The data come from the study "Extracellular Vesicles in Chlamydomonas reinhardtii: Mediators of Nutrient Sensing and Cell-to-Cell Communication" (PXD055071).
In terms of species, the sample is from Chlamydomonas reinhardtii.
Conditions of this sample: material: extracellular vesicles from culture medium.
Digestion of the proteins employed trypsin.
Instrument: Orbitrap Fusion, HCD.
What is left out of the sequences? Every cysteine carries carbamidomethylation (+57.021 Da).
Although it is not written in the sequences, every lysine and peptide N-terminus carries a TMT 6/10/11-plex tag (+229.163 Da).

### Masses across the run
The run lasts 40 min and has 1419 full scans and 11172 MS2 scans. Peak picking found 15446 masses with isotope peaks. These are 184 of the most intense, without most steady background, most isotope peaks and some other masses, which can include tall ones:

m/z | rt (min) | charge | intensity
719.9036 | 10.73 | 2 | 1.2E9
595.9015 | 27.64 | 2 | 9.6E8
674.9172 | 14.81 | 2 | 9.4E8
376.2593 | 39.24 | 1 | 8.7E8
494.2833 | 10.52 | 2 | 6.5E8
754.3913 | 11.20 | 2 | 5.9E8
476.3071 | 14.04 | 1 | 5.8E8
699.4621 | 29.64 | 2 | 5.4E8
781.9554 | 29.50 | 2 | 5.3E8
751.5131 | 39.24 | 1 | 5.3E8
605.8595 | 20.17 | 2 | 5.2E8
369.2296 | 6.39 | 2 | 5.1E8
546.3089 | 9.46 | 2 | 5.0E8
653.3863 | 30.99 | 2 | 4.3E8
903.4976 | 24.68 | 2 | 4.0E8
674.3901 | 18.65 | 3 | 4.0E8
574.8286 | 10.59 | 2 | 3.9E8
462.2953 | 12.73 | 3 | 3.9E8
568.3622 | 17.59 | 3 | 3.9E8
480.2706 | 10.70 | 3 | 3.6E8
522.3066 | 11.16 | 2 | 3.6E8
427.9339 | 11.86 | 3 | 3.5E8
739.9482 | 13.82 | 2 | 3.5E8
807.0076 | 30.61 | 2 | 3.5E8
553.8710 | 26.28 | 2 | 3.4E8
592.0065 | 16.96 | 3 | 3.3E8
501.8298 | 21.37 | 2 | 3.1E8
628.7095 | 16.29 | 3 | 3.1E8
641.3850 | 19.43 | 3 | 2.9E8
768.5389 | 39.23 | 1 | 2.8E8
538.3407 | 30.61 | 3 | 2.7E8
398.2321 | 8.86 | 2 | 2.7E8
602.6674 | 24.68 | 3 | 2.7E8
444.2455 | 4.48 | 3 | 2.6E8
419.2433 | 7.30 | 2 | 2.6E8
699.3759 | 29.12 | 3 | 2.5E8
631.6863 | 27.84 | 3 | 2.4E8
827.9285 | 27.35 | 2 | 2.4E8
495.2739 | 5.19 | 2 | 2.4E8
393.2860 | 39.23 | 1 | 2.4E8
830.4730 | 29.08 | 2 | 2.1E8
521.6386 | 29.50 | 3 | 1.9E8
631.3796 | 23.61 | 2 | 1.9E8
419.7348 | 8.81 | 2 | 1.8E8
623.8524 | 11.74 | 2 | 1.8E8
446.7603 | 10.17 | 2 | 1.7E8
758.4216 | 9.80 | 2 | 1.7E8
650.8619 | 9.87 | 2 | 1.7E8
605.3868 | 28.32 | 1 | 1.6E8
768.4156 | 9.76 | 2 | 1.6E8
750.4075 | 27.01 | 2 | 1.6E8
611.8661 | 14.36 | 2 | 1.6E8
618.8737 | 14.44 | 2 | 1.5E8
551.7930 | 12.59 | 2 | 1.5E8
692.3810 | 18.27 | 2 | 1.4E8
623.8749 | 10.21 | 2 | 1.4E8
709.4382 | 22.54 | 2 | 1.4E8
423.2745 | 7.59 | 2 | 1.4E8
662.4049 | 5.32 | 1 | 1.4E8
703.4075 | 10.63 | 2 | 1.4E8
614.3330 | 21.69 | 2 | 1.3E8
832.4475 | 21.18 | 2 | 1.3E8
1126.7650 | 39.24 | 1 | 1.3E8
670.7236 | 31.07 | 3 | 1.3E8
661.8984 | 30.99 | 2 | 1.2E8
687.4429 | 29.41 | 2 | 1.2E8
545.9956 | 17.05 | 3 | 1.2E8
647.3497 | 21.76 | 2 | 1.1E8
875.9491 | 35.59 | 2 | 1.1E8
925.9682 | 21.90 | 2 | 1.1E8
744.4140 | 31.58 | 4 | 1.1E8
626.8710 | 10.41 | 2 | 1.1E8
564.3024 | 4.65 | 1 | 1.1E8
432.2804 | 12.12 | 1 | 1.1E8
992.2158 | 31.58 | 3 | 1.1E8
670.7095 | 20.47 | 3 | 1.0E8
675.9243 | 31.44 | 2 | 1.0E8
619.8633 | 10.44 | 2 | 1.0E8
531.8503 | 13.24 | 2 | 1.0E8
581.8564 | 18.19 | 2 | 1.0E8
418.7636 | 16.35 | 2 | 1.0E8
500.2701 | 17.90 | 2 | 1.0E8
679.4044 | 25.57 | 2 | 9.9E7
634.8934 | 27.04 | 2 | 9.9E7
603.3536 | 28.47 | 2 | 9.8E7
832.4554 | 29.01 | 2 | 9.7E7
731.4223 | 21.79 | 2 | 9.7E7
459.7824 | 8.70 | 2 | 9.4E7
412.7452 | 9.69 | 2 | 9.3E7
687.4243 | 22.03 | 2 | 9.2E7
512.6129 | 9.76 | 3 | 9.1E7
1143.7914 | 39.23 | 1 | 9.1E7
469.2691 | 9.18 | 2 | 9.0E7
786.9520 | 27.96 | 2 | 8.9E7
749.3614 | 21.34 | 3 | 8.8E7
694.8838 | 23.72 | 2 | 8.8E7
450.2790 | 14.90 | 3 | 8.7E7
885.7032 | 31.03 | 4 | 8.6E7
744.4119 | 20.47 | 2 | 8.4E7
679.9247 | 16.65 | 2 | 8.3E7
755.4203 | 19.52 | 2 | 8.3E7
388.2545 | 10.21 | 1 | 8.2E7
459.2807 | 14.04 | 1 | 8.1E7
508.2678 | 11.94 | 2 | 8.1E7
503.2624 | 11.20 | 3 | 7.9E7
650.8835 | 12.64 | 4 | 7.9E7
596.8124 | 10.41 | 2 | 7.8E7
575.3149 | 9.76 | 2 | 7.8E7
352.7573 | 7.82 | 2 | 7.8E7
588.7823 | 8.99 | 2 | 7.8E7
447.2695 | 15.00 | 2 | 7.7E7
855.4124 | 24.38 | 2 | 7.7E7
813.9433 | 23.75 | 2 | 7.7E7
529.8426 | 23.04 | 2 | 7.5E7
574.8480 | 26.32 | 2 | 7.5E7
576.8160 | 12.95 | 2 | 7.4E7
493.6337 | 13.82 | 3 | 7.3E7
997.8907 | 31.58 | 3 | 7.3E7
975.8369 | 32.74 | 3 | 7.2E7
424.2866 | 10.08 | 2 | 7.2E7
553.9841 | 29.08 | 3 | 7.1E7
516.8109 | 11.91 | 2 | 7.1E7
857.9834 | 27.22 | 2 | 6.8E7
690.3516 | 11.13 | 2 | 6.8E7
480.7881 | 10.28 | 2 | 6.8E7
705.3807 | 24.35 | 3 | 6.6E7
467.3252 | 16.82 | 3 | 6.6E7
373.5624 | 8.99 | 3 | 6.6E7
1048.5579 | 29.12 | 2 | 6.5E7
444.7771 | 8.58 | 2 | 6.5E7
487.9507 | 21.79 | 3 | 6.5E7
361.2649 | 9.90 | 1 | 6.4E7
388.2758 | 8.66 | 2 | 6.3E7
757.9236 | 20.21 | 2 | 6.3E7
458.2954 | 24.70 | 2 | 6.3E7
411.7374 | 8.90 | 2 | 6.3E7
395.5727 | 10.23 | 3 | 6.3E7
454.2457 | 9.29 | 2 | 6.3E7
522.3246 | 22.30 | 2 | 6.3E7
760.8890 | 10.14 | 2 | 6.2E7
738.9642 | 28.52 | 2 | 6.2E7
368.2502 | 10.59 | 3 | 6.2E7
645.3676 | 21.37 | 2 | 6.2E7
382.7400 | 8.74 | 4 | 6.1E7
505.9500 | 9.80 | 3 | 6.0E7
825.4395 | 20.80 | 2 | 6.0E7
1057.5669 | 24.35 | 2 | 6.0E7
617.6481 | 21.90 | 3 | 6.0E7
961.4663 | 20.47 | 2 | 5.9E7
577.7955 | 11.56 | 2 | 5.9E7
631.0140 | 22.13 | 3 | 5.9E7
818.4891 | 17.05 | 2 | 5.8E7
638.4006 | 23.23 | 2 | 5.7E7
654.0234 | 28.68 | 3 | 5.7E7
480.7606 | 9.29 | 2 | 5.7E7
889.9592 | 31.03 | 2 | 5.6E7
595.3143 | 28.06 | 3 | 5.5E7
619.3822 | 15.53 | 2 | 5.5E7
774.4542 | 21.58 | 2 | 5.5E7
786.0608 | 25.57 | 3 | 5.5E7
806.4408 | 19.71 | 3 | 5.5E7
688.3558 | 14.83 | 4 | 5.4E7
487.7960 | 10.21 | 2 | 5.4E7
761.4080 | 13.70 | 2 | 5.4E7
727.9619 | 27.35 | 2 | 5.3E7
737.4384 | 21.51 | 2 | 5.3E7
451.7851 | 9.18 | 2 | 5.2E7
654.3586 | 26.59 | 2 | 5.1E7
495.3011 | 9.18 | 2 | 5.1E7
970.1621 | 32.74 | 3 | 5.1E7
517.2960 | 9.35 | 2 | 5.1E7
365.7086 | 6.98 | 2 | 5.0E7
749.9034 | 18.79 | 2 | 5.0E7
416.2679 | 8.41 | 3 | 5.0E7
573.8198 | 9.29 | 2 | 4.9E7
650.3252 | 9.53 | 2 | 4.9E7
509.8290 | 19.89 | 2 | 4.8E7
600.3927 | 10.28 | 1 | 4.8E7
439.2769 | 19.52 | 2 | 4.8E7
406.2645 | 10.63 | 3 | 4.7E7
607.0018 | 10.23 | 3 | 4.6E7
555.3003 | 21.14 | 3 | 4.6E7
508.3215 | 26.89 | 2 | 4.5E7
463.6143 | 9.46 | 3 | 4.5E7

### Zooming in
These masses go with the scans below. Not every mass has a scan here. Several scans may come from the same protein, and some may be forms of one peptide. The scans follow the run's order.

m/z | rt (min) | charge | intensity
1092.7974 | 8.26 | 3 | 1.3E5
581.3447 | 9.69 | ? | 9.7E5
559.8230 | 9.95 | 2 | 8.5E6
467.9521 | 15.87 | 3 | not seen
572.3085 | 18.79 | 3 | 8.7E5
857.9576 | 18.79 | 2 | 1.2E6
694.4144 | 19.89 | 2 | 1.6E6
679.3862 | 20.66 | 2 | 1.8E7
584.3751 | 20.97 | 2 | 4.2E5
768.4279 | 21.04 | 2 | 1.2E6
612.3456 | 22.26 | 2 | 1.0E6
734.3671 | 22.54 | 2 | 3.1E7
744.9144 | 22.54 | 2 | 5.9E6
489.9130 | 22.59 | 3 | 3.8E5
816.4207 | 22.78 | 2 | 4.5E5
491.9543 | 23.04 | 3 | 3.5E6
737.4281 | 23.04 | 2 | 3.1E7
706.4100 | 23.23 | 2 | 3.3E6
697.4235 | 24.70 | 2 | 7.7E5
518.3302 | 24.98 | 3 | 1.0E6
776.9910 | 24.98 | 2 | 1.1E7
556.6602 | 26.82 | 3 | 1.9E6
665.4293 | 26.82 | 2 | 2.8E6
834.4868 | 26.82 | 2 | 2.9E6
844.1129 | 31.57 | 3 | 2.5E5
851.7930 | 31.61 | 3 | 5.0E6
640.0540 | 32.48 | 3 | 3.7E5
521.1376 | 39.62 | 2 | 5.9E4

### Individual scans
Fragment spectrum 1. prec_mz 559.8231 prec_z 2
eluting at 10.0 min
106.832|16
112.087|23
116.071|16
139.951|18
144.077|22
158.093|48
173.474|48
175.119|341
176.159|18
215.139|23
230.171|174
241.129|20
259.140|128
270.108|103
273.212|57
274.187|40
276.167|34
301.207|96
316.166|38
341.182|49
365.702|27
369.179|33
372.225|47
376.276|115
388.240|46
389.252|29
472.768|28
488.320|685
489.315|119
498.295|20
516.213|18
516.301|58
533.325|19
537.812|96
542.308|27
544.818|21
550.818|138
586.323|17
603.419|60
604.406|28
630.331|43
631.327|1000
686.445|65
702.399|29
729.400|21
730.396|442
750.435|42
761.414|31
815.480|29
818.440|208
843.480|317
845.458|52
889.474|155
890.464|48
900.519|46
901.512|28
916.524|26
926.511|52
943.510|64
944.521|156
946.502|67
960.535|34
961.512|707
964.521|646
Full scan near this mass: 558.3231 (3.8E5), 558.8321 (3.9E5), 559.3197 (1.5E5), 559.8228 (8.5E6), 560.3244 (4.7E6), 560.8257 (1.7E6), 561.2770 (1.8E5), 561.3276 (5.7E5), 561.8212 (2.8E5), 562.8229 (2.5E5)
Explained peaks: b4 = 631.327, y4 = 488.320, b5 = 730.396, y1 = 175.119, b6 = 843.480, y7 = 818.440, cleaved tag = 230.171, b7 = 944.521, precursor-H2O^2+ = 550.818, y2-NH3 = 259.140, b1 = 301.207, b3 = 516.301, a1 = 273.212, b7-H2O = 926.511, y1-NH3 = 158.093, y3-NH3 = 372.225, b2 = 388.240, y2 = 276.167, a5 = 702.399, y3 = 389.252, a6 = 815.480, LT internal = 215.139, imm. R-NH3 = 112.087, y5-NH3 = 586.323
Best candidate: ASQDVLTR, probability 0.99
Protein: peptidylprolyl isomerase (CHLRE_03g189800v5, A8IRU6)

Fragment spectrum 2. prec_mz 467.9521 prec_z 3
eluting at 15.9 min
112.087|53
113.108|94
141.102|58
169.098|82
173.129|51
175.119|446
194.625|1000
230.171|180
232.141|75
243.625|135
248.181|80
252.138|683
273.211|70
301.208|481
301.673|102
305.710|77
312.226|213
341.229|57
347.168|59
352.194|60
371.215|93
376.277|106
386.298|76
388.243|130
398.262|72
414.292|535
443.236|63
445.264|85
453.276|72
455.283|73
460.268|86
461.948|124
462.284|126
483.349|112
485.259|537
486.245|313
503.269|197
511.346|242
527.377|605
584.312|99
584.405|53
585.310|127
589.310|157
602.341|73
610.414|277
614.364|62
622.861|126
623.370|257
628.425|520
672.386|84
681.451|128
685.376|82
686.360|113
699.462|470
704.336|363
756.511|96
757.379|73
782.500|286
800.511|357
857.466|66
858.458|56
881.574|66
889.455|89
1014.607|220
Explained peaks: y3^2+ = 194.625, y4^2+ = 252.138, b3 = 527.377, y4-H2O = 485.259, b2 = 414.292, b4 = 628.425, b1 = 301.208, b5 = 699.462, y1 = 175.119, b6 = 800.511, y4-NH3 = 486.245, b6-H2O = 782.500, b4-H2O = 610.414, b8 = 1014.607, y4 = 503.269, cleaved tag = 230.171, y4-NH3^2+ = 243.625, y3 = 388.243, b5-H2O = 681.451, y5-NH3 = 585.310, precursor-H2O^3+ isotope = 462.284, precursor-H2O^3+ = 461.948, y6-NH3 = 686.360, y5^2+ = 301.673, y3-NH3 = 371.215, y6-H2O = 685.376, a2 = 386.298, y5 = 602.341, a1 = 273.211, b7-H2O = 881.574, y8-H2O = 857.466, b10^2+ = 614.364, y6^2+ = 352.194, imm. R-NH3 = 112.087
Best candidate: AILTATVN[+0.9840]GRR, probability 0.99
Protein: Pherophorin domain-containing protein (CHLRE_17g696700v5, A0A2K3CNM5)

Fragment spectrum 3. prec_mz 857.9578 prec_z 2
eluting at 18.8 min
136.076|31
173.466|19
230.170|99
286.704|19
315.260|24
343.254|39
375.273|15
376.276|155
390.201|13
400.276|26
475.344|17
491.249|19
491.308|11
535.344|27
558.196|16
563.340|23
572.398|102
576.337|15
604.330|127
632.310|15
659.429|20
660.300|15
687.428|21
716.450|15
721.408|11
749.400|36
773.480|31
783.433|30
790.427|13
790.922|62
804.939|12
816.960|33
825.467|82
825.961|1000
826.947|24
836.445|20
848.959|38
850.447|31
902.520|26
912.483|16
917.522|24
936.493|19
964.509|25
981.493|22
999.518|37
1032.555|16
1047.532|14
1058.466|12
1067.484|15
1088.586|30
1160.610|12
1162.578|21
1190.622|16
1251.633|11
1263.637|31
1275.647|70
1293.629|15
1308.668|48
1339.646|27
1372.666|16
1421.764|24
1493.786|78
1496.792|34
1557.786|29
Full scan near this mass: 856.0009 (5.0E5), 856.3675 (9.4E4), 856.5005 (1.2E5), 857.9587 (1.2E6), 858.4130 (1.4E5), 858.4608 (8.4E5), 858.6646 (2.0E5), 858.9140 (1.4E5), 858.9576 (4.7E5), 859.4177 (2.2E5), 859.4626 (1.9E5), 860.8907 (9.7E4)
Explained peaks: precursor-CH4SO^2+ = 825.961, y1 = 376.276, cleaved tag = 230.170, b10-CH4SO = 1275.647, y10-CH4SO = 1308.668, b1 = 343.254, precursor-H2O^2+ = 848.959, b5 = 749.400, imm. Y = 136.076, y8-CH4SO = 1088.586, b10 = 1339.646, a3 = 535.344, b2 = 400.276, y6-CH4SO = 902.520, b7 = 964.509, a1 = 315.260, b3 = 563.340, y4-CH4SO = 687.428, b6 = 836.445, y10 = 1372.666, b8-CH4SO = 1047.532, y2 = 491.308, a5 = 721.408
Best candidate: LGYGESQM[+15.9949]LDK, probability 0.99
Protein: V-type proton ATPase subunit (CHLRE_03g176250v5, A8IDY0)

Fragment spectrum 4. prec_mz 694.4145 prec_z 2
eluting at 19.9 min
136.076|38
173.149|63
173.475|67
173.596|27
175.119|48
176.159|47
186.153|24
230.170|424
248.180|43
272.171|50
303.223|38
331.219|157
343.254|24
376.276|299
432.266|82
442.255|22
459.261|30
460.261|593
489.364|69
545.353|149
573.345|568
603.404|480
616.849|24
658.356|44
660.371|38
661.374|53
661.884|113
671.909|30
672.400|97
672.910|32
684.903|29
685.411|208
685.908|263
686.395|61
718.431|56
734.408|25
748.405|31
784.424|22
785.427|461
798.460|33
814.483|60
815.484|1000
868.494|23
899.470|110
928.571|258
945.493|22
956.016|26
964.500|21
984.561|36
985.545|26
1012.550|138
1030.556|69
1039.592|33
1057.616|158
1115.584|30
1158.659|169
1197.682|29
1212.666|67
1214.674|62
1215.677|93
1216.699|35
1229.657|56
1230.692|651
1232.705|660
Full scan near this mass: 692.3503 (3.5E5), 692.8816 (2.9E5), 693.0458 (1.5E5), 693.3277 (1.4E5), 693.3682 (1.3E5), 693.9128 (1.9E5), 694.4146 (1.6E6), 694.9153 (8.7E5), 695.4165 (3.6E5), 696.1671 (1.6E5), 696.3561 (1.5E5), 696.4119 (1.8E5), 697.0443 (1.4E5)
Explained peaks: y5 = 815.484, b2 = 460.261, b3 = 573.345, y3 = 603.404, b5 = 785.427, cleaved tag = 230.170, y1 = 376.276, precursor-NH3^2+ = 685.908, y6 = 928.571, precursor-H2O^2+ = 685.411, y7 = 1057.616, b1 = 331.219, a3 = 545.353, b7 = 1012.550, b6 = 899.470, a2 = 432.266, y2 = 489.364, y4 = 718.431, a1 = 303.223, a7 = 984.561, y5-NH3 = 798.460, y7-H2O = 1039.592, b2-H2O = 442.255
Best candidate: TELPDNLK, probability 0.99
Protein: Dynein-1-alpha heavy chain, flagellar inner arm I1 complex (DHC1, Q9SMH3)

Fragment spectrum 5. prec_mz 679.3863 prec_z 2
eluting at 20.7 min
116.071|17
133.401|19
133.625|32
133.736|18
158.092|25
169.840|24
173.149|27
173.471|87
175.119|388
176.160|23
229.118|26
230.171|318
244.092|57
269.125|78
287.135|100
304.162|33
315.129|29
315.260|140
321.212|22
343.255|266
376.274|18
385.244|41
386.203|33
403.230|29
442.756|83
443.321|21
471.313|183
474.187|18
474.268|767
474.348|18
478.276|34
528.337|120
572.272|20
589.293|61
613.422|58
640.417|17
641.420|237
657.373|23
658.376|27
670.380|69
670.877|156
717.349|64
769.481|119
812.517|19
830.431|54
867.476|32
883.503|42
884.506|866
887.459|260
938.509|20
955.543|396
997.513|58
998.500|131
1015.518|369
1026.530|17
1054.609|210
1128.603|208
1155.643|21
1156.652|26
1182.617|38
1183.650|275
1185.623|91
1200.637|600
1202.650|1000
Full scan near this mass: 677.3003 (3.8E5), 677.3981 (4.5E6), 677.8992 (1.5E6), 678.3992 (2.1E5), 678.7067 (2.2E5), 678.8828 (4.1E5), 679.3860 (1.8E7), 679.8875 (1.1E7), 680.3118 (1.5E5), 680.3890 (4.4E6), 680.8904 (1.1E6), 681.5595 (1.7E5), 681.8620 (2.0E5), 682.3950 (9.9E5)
Explained peaks: b6 = 884.506, y4 = 474.268, b7 = 955.543, y1 = 175.119, y9 = 1015.518, cleaved tag = 230.171, b9 = 1183.650, b1 = 343.255, y8 = 887.459, b4 = 641.420, b8 = 1054.609, b2 = 471.313, precursor-NH3^2+ = 670.877, a1 = 315.260, y9-NH3 = 998.500, b3 = 528.337, b5 = 769.481, y2-NH3 = 287.135, precursor-H2O^2+ = 670.380, y6 = 717.349, y5 = 589.293, a4 = 613.422, y9-H2O = 997.513, QD internal = 244.092, y7 = 830.431, y3-NH3 = 386.203, y2 = 304.162, b6-NH3 = 867.476, QDA internal = 315.129, y3 = 403.230, VE internal = 229.118, y1-NH3 = 158.092, a2 = 443.321, y5-NH3 = 572.272, b7-NH3 = 938.509
Best candidate: LQGLQDAVER, probability 0.99
Protein: SAM domain-containing protein (CHLRE_16g687966v5, A0A2K3CW66)

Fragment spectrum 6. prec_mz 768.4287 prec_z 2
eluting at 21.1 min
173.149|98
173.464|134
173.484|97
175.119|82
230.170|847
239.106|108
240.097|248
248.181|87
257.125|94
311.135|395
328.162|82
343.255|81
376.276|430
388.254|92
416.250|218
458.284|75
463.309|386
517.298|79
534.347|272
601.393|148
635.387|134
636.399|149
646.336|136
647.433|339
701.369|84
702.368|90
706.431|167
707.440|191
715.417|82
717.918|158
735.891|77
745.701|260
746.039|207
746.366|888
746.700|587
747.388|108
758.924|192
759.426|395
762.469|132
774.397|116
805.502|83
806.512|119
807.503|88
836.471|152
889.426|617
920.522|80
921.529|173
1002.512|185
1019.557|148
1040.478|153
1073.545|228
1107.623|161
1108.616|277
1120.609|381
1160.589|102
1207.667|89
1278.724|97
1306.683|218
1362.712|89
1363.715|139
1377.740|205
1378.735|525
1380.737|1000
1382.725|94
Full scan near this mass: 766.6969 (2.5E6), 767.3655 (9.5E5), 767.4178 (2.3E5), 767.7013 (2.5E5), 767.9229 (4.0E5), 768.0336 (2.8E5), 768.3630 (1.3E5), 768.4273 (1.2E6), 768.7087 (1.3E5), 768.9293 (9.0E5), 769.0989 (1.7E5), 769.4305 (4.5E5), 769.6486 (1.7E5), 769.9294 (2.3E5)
Explained peaks: cleaved tag = 230.170, b5 = 889.426, y1 = 376.276, precursor-H2O^2+ = 759.426, y2 = 463.309, y8 = 1120.609, y4 = 647.433, y3 = 534.347, b7 = 1073.545, b1 = 416.250, b6 = 1002.512, y7 = 1019.557, b3 = 646.336, y5 = 762.469, b4 = 774.397, b8 = 1160.589, a1 = 388.254, b2 = 517.298
Best candidate: WTEQDLASK, probability 0.99
Protein: SAM domain-containing protein (CHLRE_16g687966v5, A0A2K3CW66)

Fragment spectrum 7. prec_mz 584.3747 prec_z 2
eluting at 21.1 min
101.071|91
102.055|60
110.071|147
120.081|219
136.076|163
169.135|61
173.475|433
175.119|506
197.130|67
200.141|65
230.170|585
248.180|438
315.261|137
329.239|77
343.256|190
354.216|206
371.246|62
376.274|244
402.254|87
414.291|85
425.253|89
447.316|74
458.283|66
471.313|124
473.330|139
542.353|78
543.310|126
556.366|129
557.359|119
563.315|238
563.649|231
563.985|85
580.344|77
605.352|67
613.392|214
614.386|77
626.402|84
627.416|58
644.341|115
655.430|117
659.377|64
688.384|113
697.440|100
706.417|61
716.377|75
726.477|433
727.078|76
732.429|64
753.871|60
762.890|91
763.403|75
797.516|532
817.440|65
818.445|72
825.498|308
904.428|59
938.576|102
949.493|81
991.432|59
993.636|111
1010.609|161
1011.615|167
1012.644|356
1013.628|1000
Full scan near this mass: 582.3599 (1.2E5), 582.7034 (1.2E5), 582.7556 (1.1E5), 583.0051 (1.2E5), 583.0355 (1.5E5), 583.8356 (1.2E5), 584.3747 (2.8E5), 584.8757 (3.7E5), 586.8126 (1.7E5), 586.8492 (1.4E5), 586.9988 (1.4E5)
Explained peaks: cleaved tag = 230.170, b6 = 797.516, y1 = 175.119, b5 = 726.477, y8 = 825.498, b4 = 613.392, y3-NH3 = 354.216, b1 = 343.256, a1 = 315.261, b2 = 471.313, b8 = 993.636, y7 = 697.440, imm. Q = 101.071, y4-NH3 = 425.253, y6 = 626.402, b3 = 542.353, y3 = 371.246
Best candidate: LQAALAPVR, probability 0.99
Protein: Uncharacterized protein (CHLRE_18g749797v5, A0A2K3CNK3)

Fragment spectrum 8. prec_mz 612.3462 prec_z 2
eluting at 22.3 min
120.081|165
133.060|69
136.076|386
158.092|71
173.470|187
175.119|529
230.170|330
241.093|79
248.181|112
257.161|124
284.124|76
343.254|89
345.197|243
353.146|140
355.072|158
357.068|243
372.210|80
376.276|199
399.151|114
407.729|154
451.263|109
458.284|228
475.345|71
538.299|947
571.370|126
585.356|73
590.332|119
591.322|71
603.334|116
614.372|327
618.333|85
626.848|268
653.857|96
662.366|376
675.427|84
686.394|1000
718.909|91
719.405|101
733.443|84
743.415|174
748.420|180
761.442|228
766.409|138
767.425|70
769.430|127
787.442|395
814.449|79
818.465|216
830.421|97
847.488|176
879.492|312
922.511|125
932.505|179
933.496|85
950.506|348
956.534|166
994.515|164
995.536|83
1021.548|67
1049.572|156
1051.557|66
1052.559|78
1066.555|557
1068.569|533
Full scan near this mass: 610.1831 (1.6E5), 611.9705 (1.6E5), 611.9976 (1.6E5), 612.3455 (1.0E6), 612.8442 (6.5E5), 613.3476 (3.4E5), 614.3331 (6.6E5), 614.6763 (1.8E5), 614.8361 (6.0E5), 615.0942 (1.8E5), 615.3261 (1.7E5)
Explained peaks: b4 = 686.394, y4 = 538.299, y1 = 175.119, b5 = 787.442, imm. Y = 136.076, b6 = 950.506, cleaved tag = 230.170, y7 = 879.492, b1 = 345.197, b2 = 458.284, b7 = 1049.572, y6 = 766.409, b5-H2O = 769.430, b3 = 571.370, a6 = 922.511, y2-NH3 = 257.161, precursor-H2O^2+ = 603.334, y1-NH3 = 158.092
Best candidate: DIIDTYVR, probability 0.99
Protein: Dynein-1-alpha heavy chain, flagellar inner arm I1 complex (DHC1, Q9SMH3)

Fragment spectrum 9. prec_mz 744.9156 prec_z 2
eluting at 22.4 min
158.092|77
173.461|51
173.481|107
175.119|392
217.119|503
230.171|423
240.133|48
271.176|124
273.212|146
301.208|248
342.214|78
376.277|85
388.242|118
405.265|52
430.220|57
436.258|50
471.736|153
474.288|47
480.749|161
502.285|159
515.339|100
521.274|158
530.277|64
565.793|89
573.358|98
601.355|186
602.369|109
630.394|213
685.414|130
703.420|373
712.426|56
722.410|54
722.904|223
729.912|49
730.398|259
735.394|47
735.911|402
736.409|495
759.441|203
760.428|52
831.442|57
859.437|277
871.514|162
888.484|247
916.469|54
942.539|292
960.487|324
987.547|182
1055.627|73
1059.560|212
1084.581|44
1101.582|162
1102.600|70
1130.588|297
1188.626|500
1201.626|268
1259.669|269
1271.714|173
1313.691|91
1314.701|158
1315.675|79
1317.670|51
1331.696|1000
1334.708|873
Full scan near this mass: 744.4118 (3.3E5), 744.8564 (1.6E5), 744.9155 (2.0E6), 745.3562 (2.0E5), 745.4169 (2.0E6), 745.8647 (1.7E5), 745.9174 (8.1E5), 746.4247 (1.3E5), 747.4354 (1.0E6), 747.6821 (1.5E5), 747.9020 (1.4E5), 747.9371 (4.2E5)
Explained peaks: y11 = 1188.626, precursor-NH3^2+ = 736.409, cleaved tag = 230.171, precursor-H2O^2+ = 735.911, y1 = 175.119, b7 = 960.487, b9 = 1130.588, b6 = 859.437, b10 = 1201.626, b5 = 730.398, b1 = 301.208, y8 = 888.484, y6 = 630.394, b8 = 1059.560, y7 = 759.441, b4 = 601.355, y9 = 987.547, y10 = 1101.582, b3 = 502.285, b11 = 1314.701, a1 = 273.212, y2-NH3 = 271.176, b2 = 388.242, a4 = 573.358, y3-NH3 = 342.214, y1-NH3 = 158.092, a9 = 1102.600, a6 = 831.442, a3 = 474.288, y10-NH3 = 1084.581
Best candidate: ASNVEETVAALR, probability 0.99
Protein: Ketoreductase domain-containing protein (CHLRE_03g191850v5, A8IWD2)

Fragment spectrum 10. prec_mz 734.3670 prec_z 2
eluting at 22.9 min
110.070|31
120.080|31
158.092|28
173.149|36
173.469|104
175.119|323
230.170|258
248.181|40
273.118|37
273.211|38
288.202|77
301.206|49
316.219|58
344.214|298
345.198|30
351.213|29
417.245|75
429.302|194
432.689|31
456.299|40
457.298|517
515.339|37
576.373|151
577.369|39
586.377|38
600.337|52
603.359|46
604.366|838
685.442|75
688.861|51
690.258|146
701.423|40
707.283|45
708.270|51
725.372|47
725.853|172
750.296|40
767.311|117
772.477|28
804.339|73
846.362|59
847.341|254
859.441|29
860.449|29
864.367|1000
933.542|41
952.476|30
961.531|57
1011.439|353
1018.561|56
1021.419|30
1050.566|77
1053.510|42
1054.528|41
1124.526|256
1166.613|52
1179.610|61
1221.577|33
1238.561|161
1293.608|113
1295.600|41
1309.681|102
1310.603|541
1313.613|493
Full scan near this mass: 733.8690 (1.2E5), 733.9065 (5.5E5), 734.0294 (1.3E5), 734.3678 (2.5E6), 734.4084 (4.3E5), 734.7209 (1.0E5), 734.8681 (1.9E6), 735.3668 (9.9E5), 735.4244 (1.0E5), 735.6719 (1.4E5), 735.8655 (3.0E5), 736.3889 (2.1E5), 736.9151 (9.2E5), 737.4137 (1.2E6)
Explained peaks: y7 = 864.367, b3 = 604.366, b2 = 457.298, y8 = 1011.439, y1 = 175.119, b1 = 344.214, cleaved tag = 230.170, y9 = 1124.526, y7-NH3 = 847.341, a2 = 429.302, precursor-NH3^2+ = 725.853, a3 = 576.373, PPYGCD internal = 690.258, y6 = 767.311, b9 = 1293.608, y7-H2O = 846.362, a1 = 316.219, b6 = 961.531, b7 = 1018.561, precursor-H2O^2+ = 725.372, a6 = 933.542, b4 = 701.423, y6-NH3 = 750.296, y2-NH3 = 273.118, imm. F = 120.080, y7^2+ = 432.689, y1-NH3 = 158.092
Best candidate: NLFPPYGCDR, probability 0.99
Protein: Pherophorin domain-containing protein (CHLRE_17g696700v5, A0A2K3CNM5)

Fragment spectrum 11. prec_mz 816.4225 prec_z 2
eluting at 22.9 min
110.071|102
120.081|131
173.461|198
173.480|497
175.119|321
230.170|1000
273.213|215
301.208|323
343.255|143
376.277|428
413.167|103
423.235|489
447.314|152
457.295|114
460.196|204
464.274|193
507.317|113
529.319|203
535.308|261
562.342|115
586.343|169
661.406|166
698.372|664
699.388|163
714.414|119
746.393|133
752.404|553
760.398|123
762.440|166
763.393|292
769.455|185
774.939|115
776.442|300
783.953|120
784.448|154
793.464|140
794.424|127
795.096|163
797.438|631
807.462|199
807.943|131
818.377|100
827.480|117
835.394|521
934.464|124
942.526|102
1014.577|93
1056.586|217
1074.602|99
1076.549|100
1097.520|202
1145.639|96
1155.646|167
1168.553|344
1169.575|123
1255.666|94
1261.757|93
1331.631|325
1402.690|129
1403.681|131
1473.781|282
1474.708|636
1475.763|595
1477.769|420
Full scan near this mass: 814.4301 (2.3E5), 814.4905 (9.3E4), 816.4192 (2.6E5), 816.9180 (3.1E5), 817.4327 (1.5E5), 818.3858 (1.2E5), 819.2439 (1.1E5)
Explained peaks: cleaved tag = 230.170, b4 = 698.372, b5 = 797.438, y7 = 835.394, y3 = 423.235, y10 = 1168.553, y11 = 1331.631, b1 = 301.208, y1 = 175.119, b3 = 535.308, a1 = 273.213, y9 = 1097.520, b2 = 464.274, imm. F = 120.081, y8 = 934.464, a3 = 507.317, PAED internal = 413.167, y7-NH3 = 818.377
Best candidate: AYAYVPAEDTFR, probability 0.80 / other, probability 0.20
Protein: SRCR domain-containing protein (CHLRE_02g099050v5, A0A2K3E269), if the peptide is right

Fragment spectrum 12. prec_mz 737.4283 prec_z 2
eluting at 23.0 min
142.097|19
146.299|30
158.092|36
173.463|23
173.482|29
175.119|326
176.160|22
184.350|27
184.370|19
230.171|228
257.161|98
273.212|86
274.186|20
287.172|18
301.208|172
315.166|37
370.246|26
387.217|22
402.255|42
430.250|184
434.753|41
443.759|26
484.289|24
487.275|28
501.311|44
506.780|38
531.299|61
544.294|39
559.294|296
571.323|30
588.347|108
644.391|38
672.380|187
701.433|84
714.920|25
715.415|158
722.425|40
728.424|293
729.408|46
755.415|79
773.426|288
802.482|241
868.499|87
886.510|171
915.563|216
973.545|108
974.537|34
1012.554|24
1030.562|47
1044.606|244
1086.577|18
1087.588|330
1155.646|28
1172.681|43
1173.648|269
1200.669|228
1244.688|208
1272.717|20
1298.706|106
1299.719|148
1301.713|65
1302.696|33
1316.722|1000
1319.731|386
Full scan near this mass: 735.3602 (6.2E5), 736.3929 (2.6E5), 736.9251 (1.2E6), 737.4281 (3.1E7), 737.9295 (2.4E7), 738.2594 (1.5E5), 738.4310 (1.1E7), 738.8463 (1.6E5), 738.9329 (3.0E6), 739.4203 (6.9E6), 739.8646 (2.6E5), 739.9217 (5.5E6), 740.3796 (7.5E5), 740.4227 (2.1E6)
Explained peaks: b9 = 1087.588, y1 = 175.119, b3 = 559.294, precursor-H2O^2+ = 728.424, b5 = 773.426, y11 = 1173.648, y10 = 1044.606, y8 = 802.482, cleaved tag = 230.171, b10 = 1200.669, y9 = 915.563, b4 = 672.380, b2 = 430.250, b1 = 301.208, b6 = 886.510, b7 = 973.545, y6 = 588.347, y2-NH3 = 257.161, b6-H2O = 868.499, a1 = 273.212, y7 = 701.433, b5-H2O = 755.415, a3 = 531.299, b8 = 1030.562, y5 = 501.311, a10 = 1172.681, a2 = 402.255, ISGG internal = 315.166, y1-NH3 = 158.092, y6-NH3 = 571.323, y11-H2O = 1155.646, y3-NH3 = 370.246, b8-H2O = 1012.554, y5-NH3 = 484.289, y2 = 274.186
Best candidate: AEEITISGGLVR, probability 0.99
Protein: 60S ribosomal protein L13a (CHLRE_12g532550v5, A0A2K3D4X3)

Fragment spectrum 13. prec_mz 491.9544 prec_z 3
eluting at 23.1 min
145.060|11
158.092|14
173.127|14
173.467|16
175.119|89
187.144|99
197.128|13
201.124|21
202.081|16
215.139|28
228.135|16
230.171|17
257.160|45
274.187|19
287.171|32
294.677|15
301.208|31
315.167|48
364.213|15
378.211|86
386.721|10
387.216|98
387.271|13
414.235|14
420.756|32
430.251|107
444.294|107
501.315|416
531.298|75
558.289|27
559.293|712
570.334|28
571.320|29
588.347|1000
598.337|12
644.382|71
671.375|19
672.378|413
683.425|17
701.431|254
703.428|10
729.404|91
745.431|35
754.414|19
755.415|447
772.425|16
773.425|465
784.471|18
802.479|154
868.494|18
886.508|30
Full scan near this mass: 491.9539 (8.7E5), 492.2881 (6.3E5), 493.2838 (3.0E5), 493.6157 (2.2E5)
Same neutral mass as scan 12, at another charge and at about the same time. Shared peaks include scan 12's b5, b6, y1, y2, y5, y6, y7 and y8.
Explained peaks: y6 = 588.347, b3 = 559.293, b5 = 773.425, b5-H2O = 755.415, y5 = 501.315, b4 = 672.378, y7 = 701.431, y8 = 802.479, y4 = 444.294, b2 = 430.251, IT-CO internal = 187.144, y1 = 175.119, a3 = 531.298, a4 = 644.382, ISGG internal = 315.167, y2-NH3 = 257.160, a5 = 745.431, b1 = 301.208, b6 = 886.508, y6-NH3 = 571.320, IT internal = 215.139, y6-H2O = 570.334, IS internal = 201.124, y2 = 274.187, b6-H2O = 868.494, y8-H2O = 784.471, cleaved tag = 230.171, y7-H2O = 683.425, GGL internal = 228.135, SGG internal = 202.081, y6^2+ = 294.677, y1-NH3 = 158.092, IS-CO internal = 173.127, y3 = 387.271, IT-H2O internal = 197.128, SG internal = 145.060
Best candidate: AEEITISGGLVR, probability 0.99
Protein: 60S ribosomal protein L13a (CHLRE_12g532550v5, A0A2K3D4X3)

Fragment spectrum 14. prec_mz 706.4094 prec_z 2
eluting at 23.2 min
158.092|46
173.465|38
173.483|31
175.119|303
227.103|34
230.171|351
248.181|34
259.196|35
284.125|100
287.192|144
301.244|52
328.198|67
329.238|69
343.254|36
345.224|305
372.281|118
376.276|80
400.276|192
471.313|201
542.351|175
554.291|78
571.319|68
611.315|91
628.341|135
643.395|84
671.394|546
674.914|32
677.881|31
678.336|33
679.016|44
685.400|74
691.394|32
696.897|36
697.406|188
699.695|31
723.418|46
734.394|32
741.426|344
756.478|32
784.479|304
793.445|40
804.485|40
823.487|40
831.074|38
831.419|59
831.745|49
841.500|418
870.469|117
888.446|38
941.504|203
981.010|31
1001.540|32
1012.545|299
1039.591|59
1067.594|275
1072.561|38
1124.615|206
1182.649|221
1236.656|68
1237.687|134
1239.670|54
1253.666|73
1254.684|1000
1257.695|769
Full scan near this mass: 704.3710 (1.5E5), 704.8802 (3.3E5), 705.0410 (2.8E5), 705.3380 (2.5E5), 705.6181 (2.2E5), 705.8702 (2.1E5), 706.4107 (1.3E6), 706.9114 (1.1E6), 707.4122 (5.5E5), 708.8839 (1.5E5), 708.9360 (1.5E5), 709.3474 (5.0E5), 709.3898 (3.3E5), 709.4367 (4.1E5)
Explained peaks: b5 = 671.394, b7 = 841.500, cleaved tag = 230.171, y7 = 741.426, y3 = 345.224, b6 = 784.479, y1 = 175.119, y10 = 1012.545, b9 = 1067.594, b10 = 1124.615, y9 = 941.504, b3 = 471.313, b2 = 400.276, precursor-H2O^2+ = 697.406, b4 = 542.351, b1 = 287.192, y6 = 628.341, a2 = 372.281, y8 = 870.469, GPE internal = 284.125, y6-NH3 = 611.315, a5 = 643.395, y5-NH3 = 554.291, y5 = 571.319, y3-NH3 = 328.198, y7-H2O = 723.418, y1-NH3 = 158.092, b7-H2O = 823.487, a1 = 259.196, PE internal = 227.103, a6 = 756.478
Best candidate: GLAAELGPEGIR, probability 0.99
Protein: Ketoreductase domain-containing protein (CHLRE_03g191850v5, A8IWD2)

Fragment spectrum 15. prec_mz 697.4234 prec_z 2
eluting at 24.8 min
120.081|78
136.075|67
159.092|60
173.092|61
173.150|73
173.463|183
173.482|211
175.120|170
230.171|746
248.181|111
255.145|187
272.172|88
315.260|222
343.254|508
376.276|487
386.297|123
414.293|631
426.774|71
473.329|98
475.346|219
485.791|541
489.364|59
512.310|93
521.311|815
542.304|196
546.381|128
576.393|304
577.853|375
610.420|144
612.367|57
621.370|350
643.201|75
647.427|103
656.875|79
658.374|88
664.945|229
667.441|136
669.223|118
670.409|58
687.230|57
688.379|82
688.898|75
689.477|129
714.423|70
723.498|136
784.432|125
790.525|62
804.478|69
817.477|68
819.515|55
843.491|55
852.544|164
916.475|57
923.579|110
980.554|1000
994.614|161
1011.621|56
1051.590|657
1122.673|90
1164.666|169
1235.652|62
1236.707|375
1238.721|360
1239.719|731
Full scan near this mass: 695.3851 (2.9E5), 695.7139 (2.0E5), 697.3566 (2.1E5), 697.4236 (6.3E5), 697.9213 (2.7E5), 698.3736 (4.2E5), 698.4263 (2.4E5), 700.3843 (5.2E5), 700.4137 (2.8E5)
Explained peaks: y9 = 980.554, cleaved tag = 230.171, y10 = 1051.590, b2 = 414.293, b1 = 343.254, a1 = 315.260, y5 = 542.304, y2-NH3 = 255.145, y1 = 175.120, b6 = 852.544, b8 = 994.614, b4 = 610.420, b5 = 723.498, y7 = 784.432, a2 = 386.297, b7 = 923.579, b9 = 1122.673, y2 = 272.172
Best candidate: LAPVLEAAQPR, probability 0.99
Protein: SCP2 domain-containing protein (CHLRE_14g633550v5, A8IUL9)

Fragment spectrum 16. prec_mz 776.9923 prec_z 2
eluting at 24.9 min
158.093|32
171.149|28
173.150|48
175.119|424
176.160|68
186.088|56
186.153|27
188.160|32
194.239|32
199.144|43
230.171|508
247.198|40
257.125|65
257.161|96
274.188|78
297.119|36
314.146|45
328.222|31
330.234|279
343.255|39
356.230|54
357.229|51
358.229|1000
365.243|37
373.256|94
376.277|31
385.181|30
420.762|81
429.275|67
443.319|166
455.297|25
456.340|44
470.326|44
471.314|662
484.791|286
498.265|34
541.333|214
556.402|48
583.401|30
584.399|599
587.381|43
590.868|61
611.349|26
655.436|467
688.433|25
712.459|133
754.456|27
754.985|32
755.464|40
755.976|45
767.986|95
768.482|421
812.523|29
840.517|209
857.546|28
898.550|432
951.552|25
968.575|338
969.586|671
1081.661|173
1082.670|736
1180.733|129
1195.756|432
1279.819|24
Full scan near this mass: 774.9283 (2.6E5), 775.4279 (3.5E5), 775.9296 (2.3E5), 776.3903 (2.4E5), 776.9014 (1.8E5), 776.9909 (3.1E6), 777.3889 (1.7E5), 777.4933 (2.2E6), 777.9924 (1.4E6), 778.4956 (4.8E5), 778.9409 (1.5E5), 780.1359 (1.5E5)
Explained peaks: b1 = 358.229, y10 = 1082.670, y9 = 969.586, b2 = 471.314, b3 = 584.399, cleaved tag = 230.171, b4 = 655.436, y8 = 898.550, y11 = 1195.756, y1 = 175.119, precursor-NH3^2+ = 768.482, b7 = 968.575, a1 = 330.234, b6 = 840.517, b8 = 1081.661, a2 = 443.319, b5 = 712.459, b9 = 1180.733, y2-NH3 = 257.161, precursor-H2O^2+ = 767.986, y3 = 373.256, y2 = 274.188, QQ internal = 257.125, GQ internal = 186.088, y3-NH3 = 356.230, a3 = 556.402, GQQ internal = 314.146, VV internal = 199.144, y1-NH3 = 158.093, a6 = 812.523, VV-CO internal = 171.149, y4-NH3 = 455.297, b7-NH3 = 951.552
Best candidate: QILAGQQIVVVR, probability 0.99
Protein: 60S ribosomal protein L13a (CHLRE_12g532550v5, A0A2K3D4X3)

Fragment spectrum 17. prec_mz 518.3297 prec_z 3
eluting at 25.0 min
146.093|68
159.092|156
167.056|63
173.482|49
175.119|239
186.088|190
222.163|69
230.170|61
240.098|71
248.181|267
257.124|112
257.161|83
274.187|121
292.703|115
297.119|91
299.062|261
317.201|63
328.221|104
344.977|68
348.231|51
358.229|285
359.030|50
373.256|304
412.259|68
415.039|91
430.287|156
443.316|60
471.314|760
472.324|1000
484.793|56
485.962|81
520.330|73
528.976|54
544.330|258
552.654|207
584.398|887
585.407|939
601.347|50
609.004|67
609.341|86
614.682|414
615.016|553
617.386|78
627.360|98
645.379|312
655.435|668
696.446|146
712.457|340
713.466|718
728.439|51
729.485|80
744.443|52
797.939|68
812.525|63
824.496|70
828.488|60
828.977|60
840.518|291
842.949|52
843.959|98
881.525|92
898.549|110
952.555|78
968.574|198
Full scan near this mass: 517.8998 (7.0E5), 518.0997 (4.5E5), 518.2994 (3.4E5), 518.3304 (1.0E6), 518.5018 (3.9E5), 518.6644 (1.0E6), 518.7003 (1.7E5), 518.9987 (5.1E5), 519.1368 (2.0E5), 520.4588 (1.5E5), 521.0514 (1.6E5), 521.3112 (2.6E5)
The same neutral mass as scan 16, in a different charge state and at about the same time. Recurring here: scan 16's b4, b5, b6, b7, y1, y2, y3 and y8.
Explained peaks: y4 = 472.324, y5 = 585.407, b3 = 584.398, b2 = 471.314, y6 = 713.466, b4 = 655.435, b5 = 712.457, y3 = 373.256, b6 = 840.518, b1 = 358.229, y1 = 175.119, b7 = 968.574, GQ internal = 186.088, y6-NH3 = 696.446, y2 = 274.187, QQ internal = 257.124, y8 = 898.549, y8-NH3 = 881.525, y2-NH3 = 257.161, y9-NH3 = 952.555, y7-NH3 = 824.496, a6 = 812.525, cleaved tag = 230.170, a2 = 443.316
Best candidate: QILAGQQIVVVR, probability 0.99
Protein: 60S ribosomal protein L13a (CHLRE_12g532550v5, A0A2K3D4X3)

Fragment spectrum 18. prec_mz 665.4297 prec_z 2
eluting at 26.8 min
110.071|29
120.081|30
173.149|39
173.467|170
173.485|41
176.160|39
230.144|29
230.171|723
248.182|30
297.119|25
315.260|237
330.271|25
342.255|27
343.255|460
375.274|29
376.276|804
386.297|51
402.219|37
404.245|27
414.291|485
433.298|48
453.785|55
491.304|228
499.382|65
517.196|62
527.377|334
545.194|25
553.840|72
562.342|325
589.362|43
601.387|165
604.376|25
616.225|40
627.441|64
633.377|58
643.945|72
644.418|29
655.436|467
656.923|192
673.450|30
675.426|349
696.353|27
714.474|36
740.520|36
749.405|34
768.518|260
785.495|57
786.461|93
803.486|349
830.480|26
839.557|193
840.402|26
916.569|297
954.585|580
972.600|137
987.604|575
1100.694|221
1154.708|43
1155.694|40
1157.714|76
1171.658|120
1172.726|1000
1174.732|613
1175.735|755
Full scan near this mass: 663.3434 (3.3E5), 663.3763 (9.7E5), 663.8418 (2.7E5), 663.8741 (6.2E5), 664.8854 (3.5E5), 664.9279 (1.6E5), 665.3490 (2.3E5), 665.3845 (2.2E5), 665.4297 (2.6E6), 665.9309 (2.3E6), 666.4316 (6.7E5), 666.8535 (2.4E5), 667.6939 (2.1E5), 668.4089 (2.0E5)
Explained peaks: y1 = 376.276, cleaved tag = 230.171, b7 = 954.585, y7 = 987.604, b2 = 414.291, b4 = 655.436, b1 = 343.255, y4 = 675.426, y5 = 803.486, b3 = 527.377, y3 = 562.342, y6 = 916.569, b5 = 768.518, a1 = 315.260, y2 = 491.304, b6 = 839.557, precursor-NH3^2+ = 656.923, y5-NH3 = 786.461, a3 = 499.382, a4 = 627.441, a2 = 386.297, a5 = 740.520
Best candidate: LALQLADK, probability 0.99
Protein: Eukaryotic translation initiation factor 3 subunit C (CHLRE_04g217550v5, A0A2K3DTD5)

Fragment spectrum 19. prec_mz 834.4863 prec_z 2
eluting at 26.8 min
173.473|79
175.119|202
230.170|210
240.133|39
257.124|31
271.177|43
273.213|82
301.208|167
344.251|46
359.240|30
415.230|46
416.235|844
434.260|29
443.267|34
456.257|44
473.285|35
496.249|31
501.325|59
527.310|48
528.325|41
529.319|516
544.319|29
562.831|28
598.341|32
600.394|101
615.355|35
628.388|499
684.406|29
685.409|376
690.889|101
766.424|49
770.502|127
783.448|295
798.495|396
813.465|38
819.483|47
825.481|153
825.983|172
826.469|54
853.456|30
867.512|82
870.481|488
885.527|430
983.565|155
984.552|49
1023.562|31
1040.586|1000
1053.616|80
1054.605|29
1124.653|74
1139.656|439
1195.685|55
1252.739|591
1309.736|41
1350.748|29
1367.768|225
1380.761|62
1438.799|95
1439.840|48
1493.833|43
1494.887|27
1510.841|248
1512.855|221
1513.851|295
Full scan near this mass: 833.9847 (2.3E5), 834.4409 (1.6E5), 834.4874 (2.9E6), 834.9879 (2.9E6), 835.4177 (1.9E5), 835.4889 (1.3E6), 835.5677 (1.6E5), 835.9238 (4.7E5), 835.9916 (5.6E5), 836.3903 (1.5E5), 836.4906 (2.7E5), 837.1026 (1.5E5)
Explained peaks: y11 = 1040.586, b2 = 416.235, y13 = 1252.739, b3 = 529.319, b4 = 628.388, y9 = 870.481, y12 = 1139.656, b7 = 885.527, b6 = 798.495, b5 = 685.409, y8 = 783.448, y14 = 1367.768, cleaved tag = 230.170, y1 = 175.119, precursor-H2O^2+ isotope = 825.983, b1 = 301.208, y10 = 983.565, precursor-H2O^2+ = 825.481, a6 = 770.502, a4 = 600.394, b7-H2O = 867.512, a1 = 273.213, b9 = 1053.616, b10 = 1124.653, b13 = 1380.761, a3 = 501.325, b11 = 1195.685, y8-NH3 = 766.424, y4-NH3 = 456.257, y2-NH3 = 271.177, b12 = 1309.736, PAA internal = 240.133, y6 = 615.355, y4 = 473.285, y11-NH3 = 1023.562, AAN internal = 257.124, PAAANA internal = 496.249, y3 = 359.240, y9-NH3 = 853.456, y14-NH3 = 1350.748, y5 = 544.319
Best candidate: ADLVGISPAAANALR, probability 0.99
Protein: Peptidase M11 gametolysin domain-containing protein (CHLRE_17g718468v5, A0A2K3CQ46)

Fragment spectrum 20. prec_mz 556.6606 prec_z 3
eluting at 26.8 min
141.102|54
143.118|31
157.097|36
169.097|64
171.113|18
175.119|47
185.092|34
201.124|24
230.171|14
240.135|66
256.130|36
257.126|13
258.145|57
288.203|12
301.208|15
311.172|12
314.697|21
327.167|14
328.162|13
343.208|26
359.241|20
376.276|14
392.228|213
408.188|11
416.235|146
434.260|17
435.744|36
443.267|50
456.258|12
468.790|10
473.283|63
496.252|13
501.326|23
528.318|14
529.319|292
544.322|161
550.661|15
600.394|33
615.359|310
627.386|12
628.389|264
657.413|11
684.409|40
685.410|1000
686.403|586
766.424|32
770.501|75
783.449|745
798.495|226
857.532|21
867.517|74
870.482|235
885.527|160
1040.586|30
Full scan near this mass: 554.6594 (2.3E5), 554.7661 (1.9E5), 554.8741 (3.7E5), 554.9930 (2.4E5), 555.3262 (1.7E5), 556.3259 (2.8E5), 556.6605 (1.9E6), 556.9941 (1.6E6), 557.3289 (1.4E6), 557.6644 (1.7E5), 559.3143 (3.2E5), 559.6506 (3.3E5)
The same neutral mass as scan 19, in a different charge state and at about the same time. Shared peaks include that scan's y1, y3, y4, y5, y6, y8, y9 and y11.
Explained peaks: b5 = 685.410, y8 = 783.449, y7 = 686.403, y6 = 615.359, b3 = 529.319, b4 = 628.389, y9 = 870.482, b6 = 798.495, y8^2+ = 392.228, y5 = 544.322, b7 = 885.527, b2 = 416.235, a6 = 770.501, b7-H2O = 867.517, PAA internal = 240.135, PA internal = 169.097, y4 = 473.283, GIS internal = 258.145, PA-CO internal = 141.102, y1 = 175.119, VG internal = 157.097, y9^2+ = 435.744, SPA internal = 256.130, SP internal = 185.092, a4 = 600.394, y8-NH3 = 766.424, GI-CO internal = 143.118, y11 = 1040.586, IS internal = 201.124, a3 = 501.326, a7 = 857.532, y3 = 359.241, GI internal = 171.113, b1 = 301.208, precursor-H2O^3+ = 550.661, cleaved tag = 230.171, SPAA internal = 327.167, AAAN internal = 328.162, AAN internal = 257.126, PAAANA internal = 496.252, y2 = 288.203, y4-NH3 = 456.258, PAAA internal = 311.172, a5 = 657.413
Best candidate: ADLVGISPAAANALR, probability 0.99
Protein: Peptidase M11 gametolysin domain-containing protein (CHLRE_17g718468v5, A0A2K3CQ46)

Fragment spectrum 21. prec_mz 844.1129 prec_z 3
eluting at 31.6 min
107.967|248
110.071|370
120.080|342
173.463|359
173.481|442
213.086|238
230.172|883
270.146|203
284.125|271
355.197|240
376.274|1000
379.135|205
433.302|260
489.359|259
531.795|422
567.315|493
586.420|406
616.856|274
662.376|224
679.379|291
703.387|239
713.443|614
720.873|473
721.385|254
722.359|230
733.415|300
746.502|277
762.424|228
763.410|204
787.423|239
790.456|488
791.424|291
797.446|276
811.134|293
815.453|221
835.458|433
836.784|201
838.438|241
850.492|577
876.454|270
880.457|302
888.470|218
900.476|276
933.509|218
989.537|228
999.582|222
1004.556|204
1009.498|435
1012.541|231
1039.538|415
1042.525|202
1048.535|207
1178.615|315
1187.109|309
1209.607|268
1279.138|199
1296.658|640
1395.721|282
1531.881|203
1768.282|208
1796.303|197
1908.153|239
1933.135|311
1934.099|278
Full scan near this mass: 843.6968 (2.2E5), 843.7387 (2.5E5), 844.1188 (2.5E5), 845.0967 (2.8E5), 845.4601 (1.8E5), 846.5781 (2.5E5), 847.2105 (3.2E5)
Explained peaks: cleaved tag = 230.172, y12 = 1296.658, b5 = 713.443, b9^2+ = 567.315, y9 = 1009.498, b8^2+ = 531.795, imm. H = 110.071, y8 = 880.457, y13 = 1395.721, b10^2+ = 616.856, PDA internal = 284.125, y11 = 1209.607
Best candidate: LLGAEHPDAVSSLEATAEAVYR with an M+2 precursor, probability 0.90
Protein: SAM domain-containing protein (CHLRE_16g687966v5, A0A2K3CW66)

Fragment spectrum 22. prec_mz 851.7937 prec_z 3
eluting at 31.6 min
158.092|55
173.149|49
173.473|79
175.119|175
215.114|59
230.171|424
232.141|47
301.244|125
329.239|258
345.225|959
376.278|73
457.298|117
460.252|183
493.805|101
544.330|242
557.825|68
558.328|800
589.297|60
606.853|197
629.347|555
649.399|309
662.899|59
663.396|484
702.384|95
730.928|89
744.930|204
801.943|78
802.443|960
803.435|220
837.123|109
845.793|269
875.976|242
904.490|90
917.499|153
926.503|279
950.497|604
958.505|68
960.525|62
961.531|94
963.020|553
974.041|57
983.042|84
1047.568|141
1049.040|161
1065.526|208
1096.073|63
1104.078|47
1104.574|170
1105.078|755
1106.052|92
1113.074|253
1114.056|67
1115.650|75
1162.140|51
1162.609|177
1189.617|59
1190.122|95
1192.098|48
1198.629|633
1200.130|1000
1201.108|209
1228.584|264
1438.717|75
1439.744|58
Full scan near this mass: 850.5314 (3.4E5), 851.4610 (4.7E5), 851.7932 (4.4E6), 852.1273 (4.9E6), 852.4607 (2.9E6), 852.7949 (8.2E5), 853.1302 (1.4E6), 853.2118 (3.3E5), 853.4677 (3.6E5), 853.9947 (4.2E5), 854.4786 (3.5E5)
Explained peaks: b10^2+ = 802.443, y3 = 345.225, b6^2+ = 558.328, b15^2+ = 1105.078, y8 = 950.497, b4 = 629.347, y14^2+ = 963.020, b8^2+ = 663.396, cleaved tag = 230.171, b12^2+ = 926.503, precursor-H2O^3+ = 845.793, y10 = 1228.584, b1 = 329.239, y17^2+ = 1113.074, b11^2+ = 875.976, y7 = 803.435, y9 = 1065.526, b9^2+ = 744.930, b7^2+ = 606.853, y4 = 460.252, y1 = 175.119, y16^2+ = 1049.040, b12-H2O^2+ = 917.499, b14^2+ = 1047.568, a1 = 301.244, b2 = 457.298, b5^2+ = 493.805, b17^2+ = 1190.122, y6 = 702.384, b13^2+ = 983.042, b6 = 1115.650, y12 = 1438.717, b15-H2O^2+ = 1096.073, y5 = 589.297, y2-NH3 = 215.114, b13-H2O^2+ = 974.041, y1-NH3 = 158.092, y2 = 232.141, y17-H2O^2+ = 1104.078
Best candidate: VQGDKEPIYDFTLEDLGR, probability 0.99
Protein: peptidylprolyl isomerase (CHLRE_03g189800v5, A8IRU6)

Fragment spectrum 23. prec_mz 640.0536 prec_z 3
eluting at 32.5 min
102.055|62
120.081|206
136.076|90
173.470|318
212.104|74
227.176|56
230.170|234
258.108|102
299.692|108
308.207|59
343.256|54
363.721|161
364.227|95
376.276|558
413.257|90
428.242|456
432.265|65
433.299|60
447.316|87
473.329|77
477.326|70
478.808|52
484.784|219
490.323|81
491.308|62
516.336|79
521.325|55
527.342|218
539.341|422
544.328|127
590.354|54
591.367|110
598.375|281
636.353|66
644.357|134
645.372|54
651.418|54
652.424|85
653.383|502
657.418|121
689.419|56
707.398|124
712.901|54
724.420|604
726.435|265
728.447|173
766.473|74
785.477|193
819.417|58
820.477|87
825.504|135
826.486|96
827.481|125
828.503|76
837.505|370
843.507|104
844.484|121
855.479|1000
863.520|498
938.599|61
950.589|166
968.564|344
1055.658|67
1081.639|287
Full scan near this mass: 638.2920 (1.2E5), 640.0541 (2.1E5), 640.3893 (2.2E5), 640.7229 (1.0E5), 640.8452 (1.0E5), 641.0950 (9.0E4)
Explained peaks: b6 = 855.479, y4 = 724.420, y1 = 376.276, y3 = 653.383, y2 = 539.341, y5 = 837.505, b7 = 968.564, b8 = 1081.639, b4 = 598.375, b5 = 726.435, cleaved tag = 230.170, b3 = 527.342, y6 = 950.589, a6 = 827.481, y4-NH3 = 707.398, QE internal = 258.108, imm. Y = 136.076, y5-NH3 = 820.477, y3-NH3 = 636.353, imm. E = 102.055, IL internal = 227.176
Best candidate: SPLAQEILIANYK, probability 0.99
Protein: Uncharacterized protein (CHLRE_12g554100v5, A0A2K3D5Y3)

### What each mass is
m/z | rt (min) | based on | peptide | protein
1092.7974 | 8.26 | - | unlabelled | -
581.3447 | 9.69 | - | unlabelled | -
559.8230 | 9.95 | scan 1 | ASQDVLTR | peptidylprolyl isomerase (A8IRU6)
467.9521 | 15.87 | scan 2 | AILTATVN[+0.9840]GRR | Pherophorin domain-containing protein (A0A2K3CNM5)
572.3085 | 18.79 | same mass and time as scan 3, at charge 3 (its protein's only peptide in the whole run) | LGYGESQM[+15.9949]LDK | V-type proton ATPase subunit (A8IDY0) (rests on one peptide)
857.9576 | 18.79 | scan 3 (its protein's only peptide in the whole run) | LGYGESQM[+15.9949]LDK | V-type proton ATPase subunit (A8IDY0) (rests on one peptide)
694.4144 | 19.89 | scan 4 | TELPDNLK | DHC1
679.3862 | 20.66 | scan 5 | LQGLQDAVER | SAM domain-containing protein (A0A2K3CW66)
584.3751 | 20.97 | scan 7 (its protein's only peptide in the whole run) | LQAALAPVR | Uncharacterized protein (A0A2K3CNK3) (rests on one peptide)
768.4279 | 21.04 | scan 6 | WTEQDLASK | SAM domain-containing protein (A0A2K3CW66)
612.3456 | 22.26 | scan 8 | DIIDTYVR | DHC1
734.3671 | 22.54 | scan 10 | NLFPPYGCDR | Pherophorin domain-containing protein (A0A2K3CNM5)
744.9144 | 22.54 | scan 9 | ASNVEETVAALR | Ketoreductase domain-containing protein (A8IWD2)
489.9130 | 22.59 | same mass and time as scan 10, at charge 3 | NLFPPYGCDR | Pherophorin domain-containing protein (A0A2K3CNM5)
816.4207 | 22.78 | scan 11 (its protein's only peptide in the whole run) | AYAYVPAEDTFR (uncertain) | SRCR domain-containing protein (A0A2K3E269), if the peptide is right (rests on one peptide)
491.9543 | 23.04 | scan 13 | AEEITISGGLVR | 60S ribosomal protein L13a (A0A2K3D4X3)
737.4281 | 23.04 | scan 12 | AEEITISGGLVR | 60S ribosomal protein L13a (A0A2K3D4X3)
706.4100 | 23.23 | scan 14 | GLAAELGPEGIR | Ketoreductase domain-containing protein (A8IWD2)
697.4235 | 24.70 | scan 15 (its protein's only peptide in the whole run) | LAPVLEAAQPR | SCP2 domain-containing protein (A8IUL9) (rests on one peptide)
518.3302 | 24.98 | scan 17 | QILAGQQIVVVR | 60S ribosomal protein L13a (A0A2K3D4X3)
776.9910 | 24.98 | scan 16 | QILAGQQIVVVR | 60S ribosomal protein L13a (A0A2K3D4X3)
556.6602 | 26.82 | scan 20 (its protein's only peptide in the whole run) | ADLVGISPAAANALR | Peptidase M11 gametolysin domain-containing protein (A0A2K3CQ46) (rests on one peptide)
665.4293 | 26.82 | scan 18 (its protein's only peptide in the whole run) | LALQLADK | Eukaryotic translation initiation factor 3 subunit C (A0A2K3DTD5) (rests on one peptide)
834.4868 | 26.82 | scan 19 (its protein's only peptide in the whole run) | ADLVGISPAAANALR | Peptidase M11 gametolysin domain-containing protein (A0A2K3CQ46) (rests on one peptide)
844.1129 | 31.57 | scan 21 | LLGAEHPDAVSSLEATAEAVYR with an M+2 precursor | SAM domain-containing protein (A0A2K3CW66)
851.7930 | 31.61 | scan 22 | VQGDKEPIYDFTLEDLGR | peptidylprolyl isomerase (A8IRU6)
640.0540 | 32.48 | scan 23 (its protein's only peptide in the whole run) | SPLAQEILIANYK | Uncharacterized protein (A0A2K3D5Y3) (rests on one peptide)
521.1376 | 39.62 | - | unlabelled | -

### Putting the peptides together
- Scans 1 and 22: 2 peptides of peptidylprolyl isomerase (CHLRE_03g189800v5, A8IRU6). These scans cover residues 129-136 and 306-323 of its 413 residues.
- Scans 2 and 10: 2 peptides of Pherophorin domain-containing protein (CHLRE_17g696700v5, A0A2K3CNM5). These scans cover residues 36-45 and 101-111 of its 391 residues.
- Scans 4 and 8: 2 peptides of Dynein-1-alpha heavy chain, flagellar inner arm I1 complex (DHC1, Q9SMH3). These scans cover residues 1876-1883 and 2068-2075 of its 4625 residues.
- Scans 5, 6 and 21: 3 peptides of SAM domain-containing protein (CHLRE_16g687966v5, A0A2K3CW66). These scans cover residues 88-96, 352-361 and 1043-1064 of its 1307 residues.
- Scans 9 and 14: 2 peptides of Ketoreductase domain-containing protein (CHLRE_03g191850v5, A8IWD2). These scans cover residues 52-63 and 181-192 of its 264 residues.
- Scans 12, 13, 16 and 17: 2 peptides of 60S ribosomal protein L13a (CHLRE_12g532550v5, A0A2K3D4X3). These scans cover residues 12-35 of its 173 residues.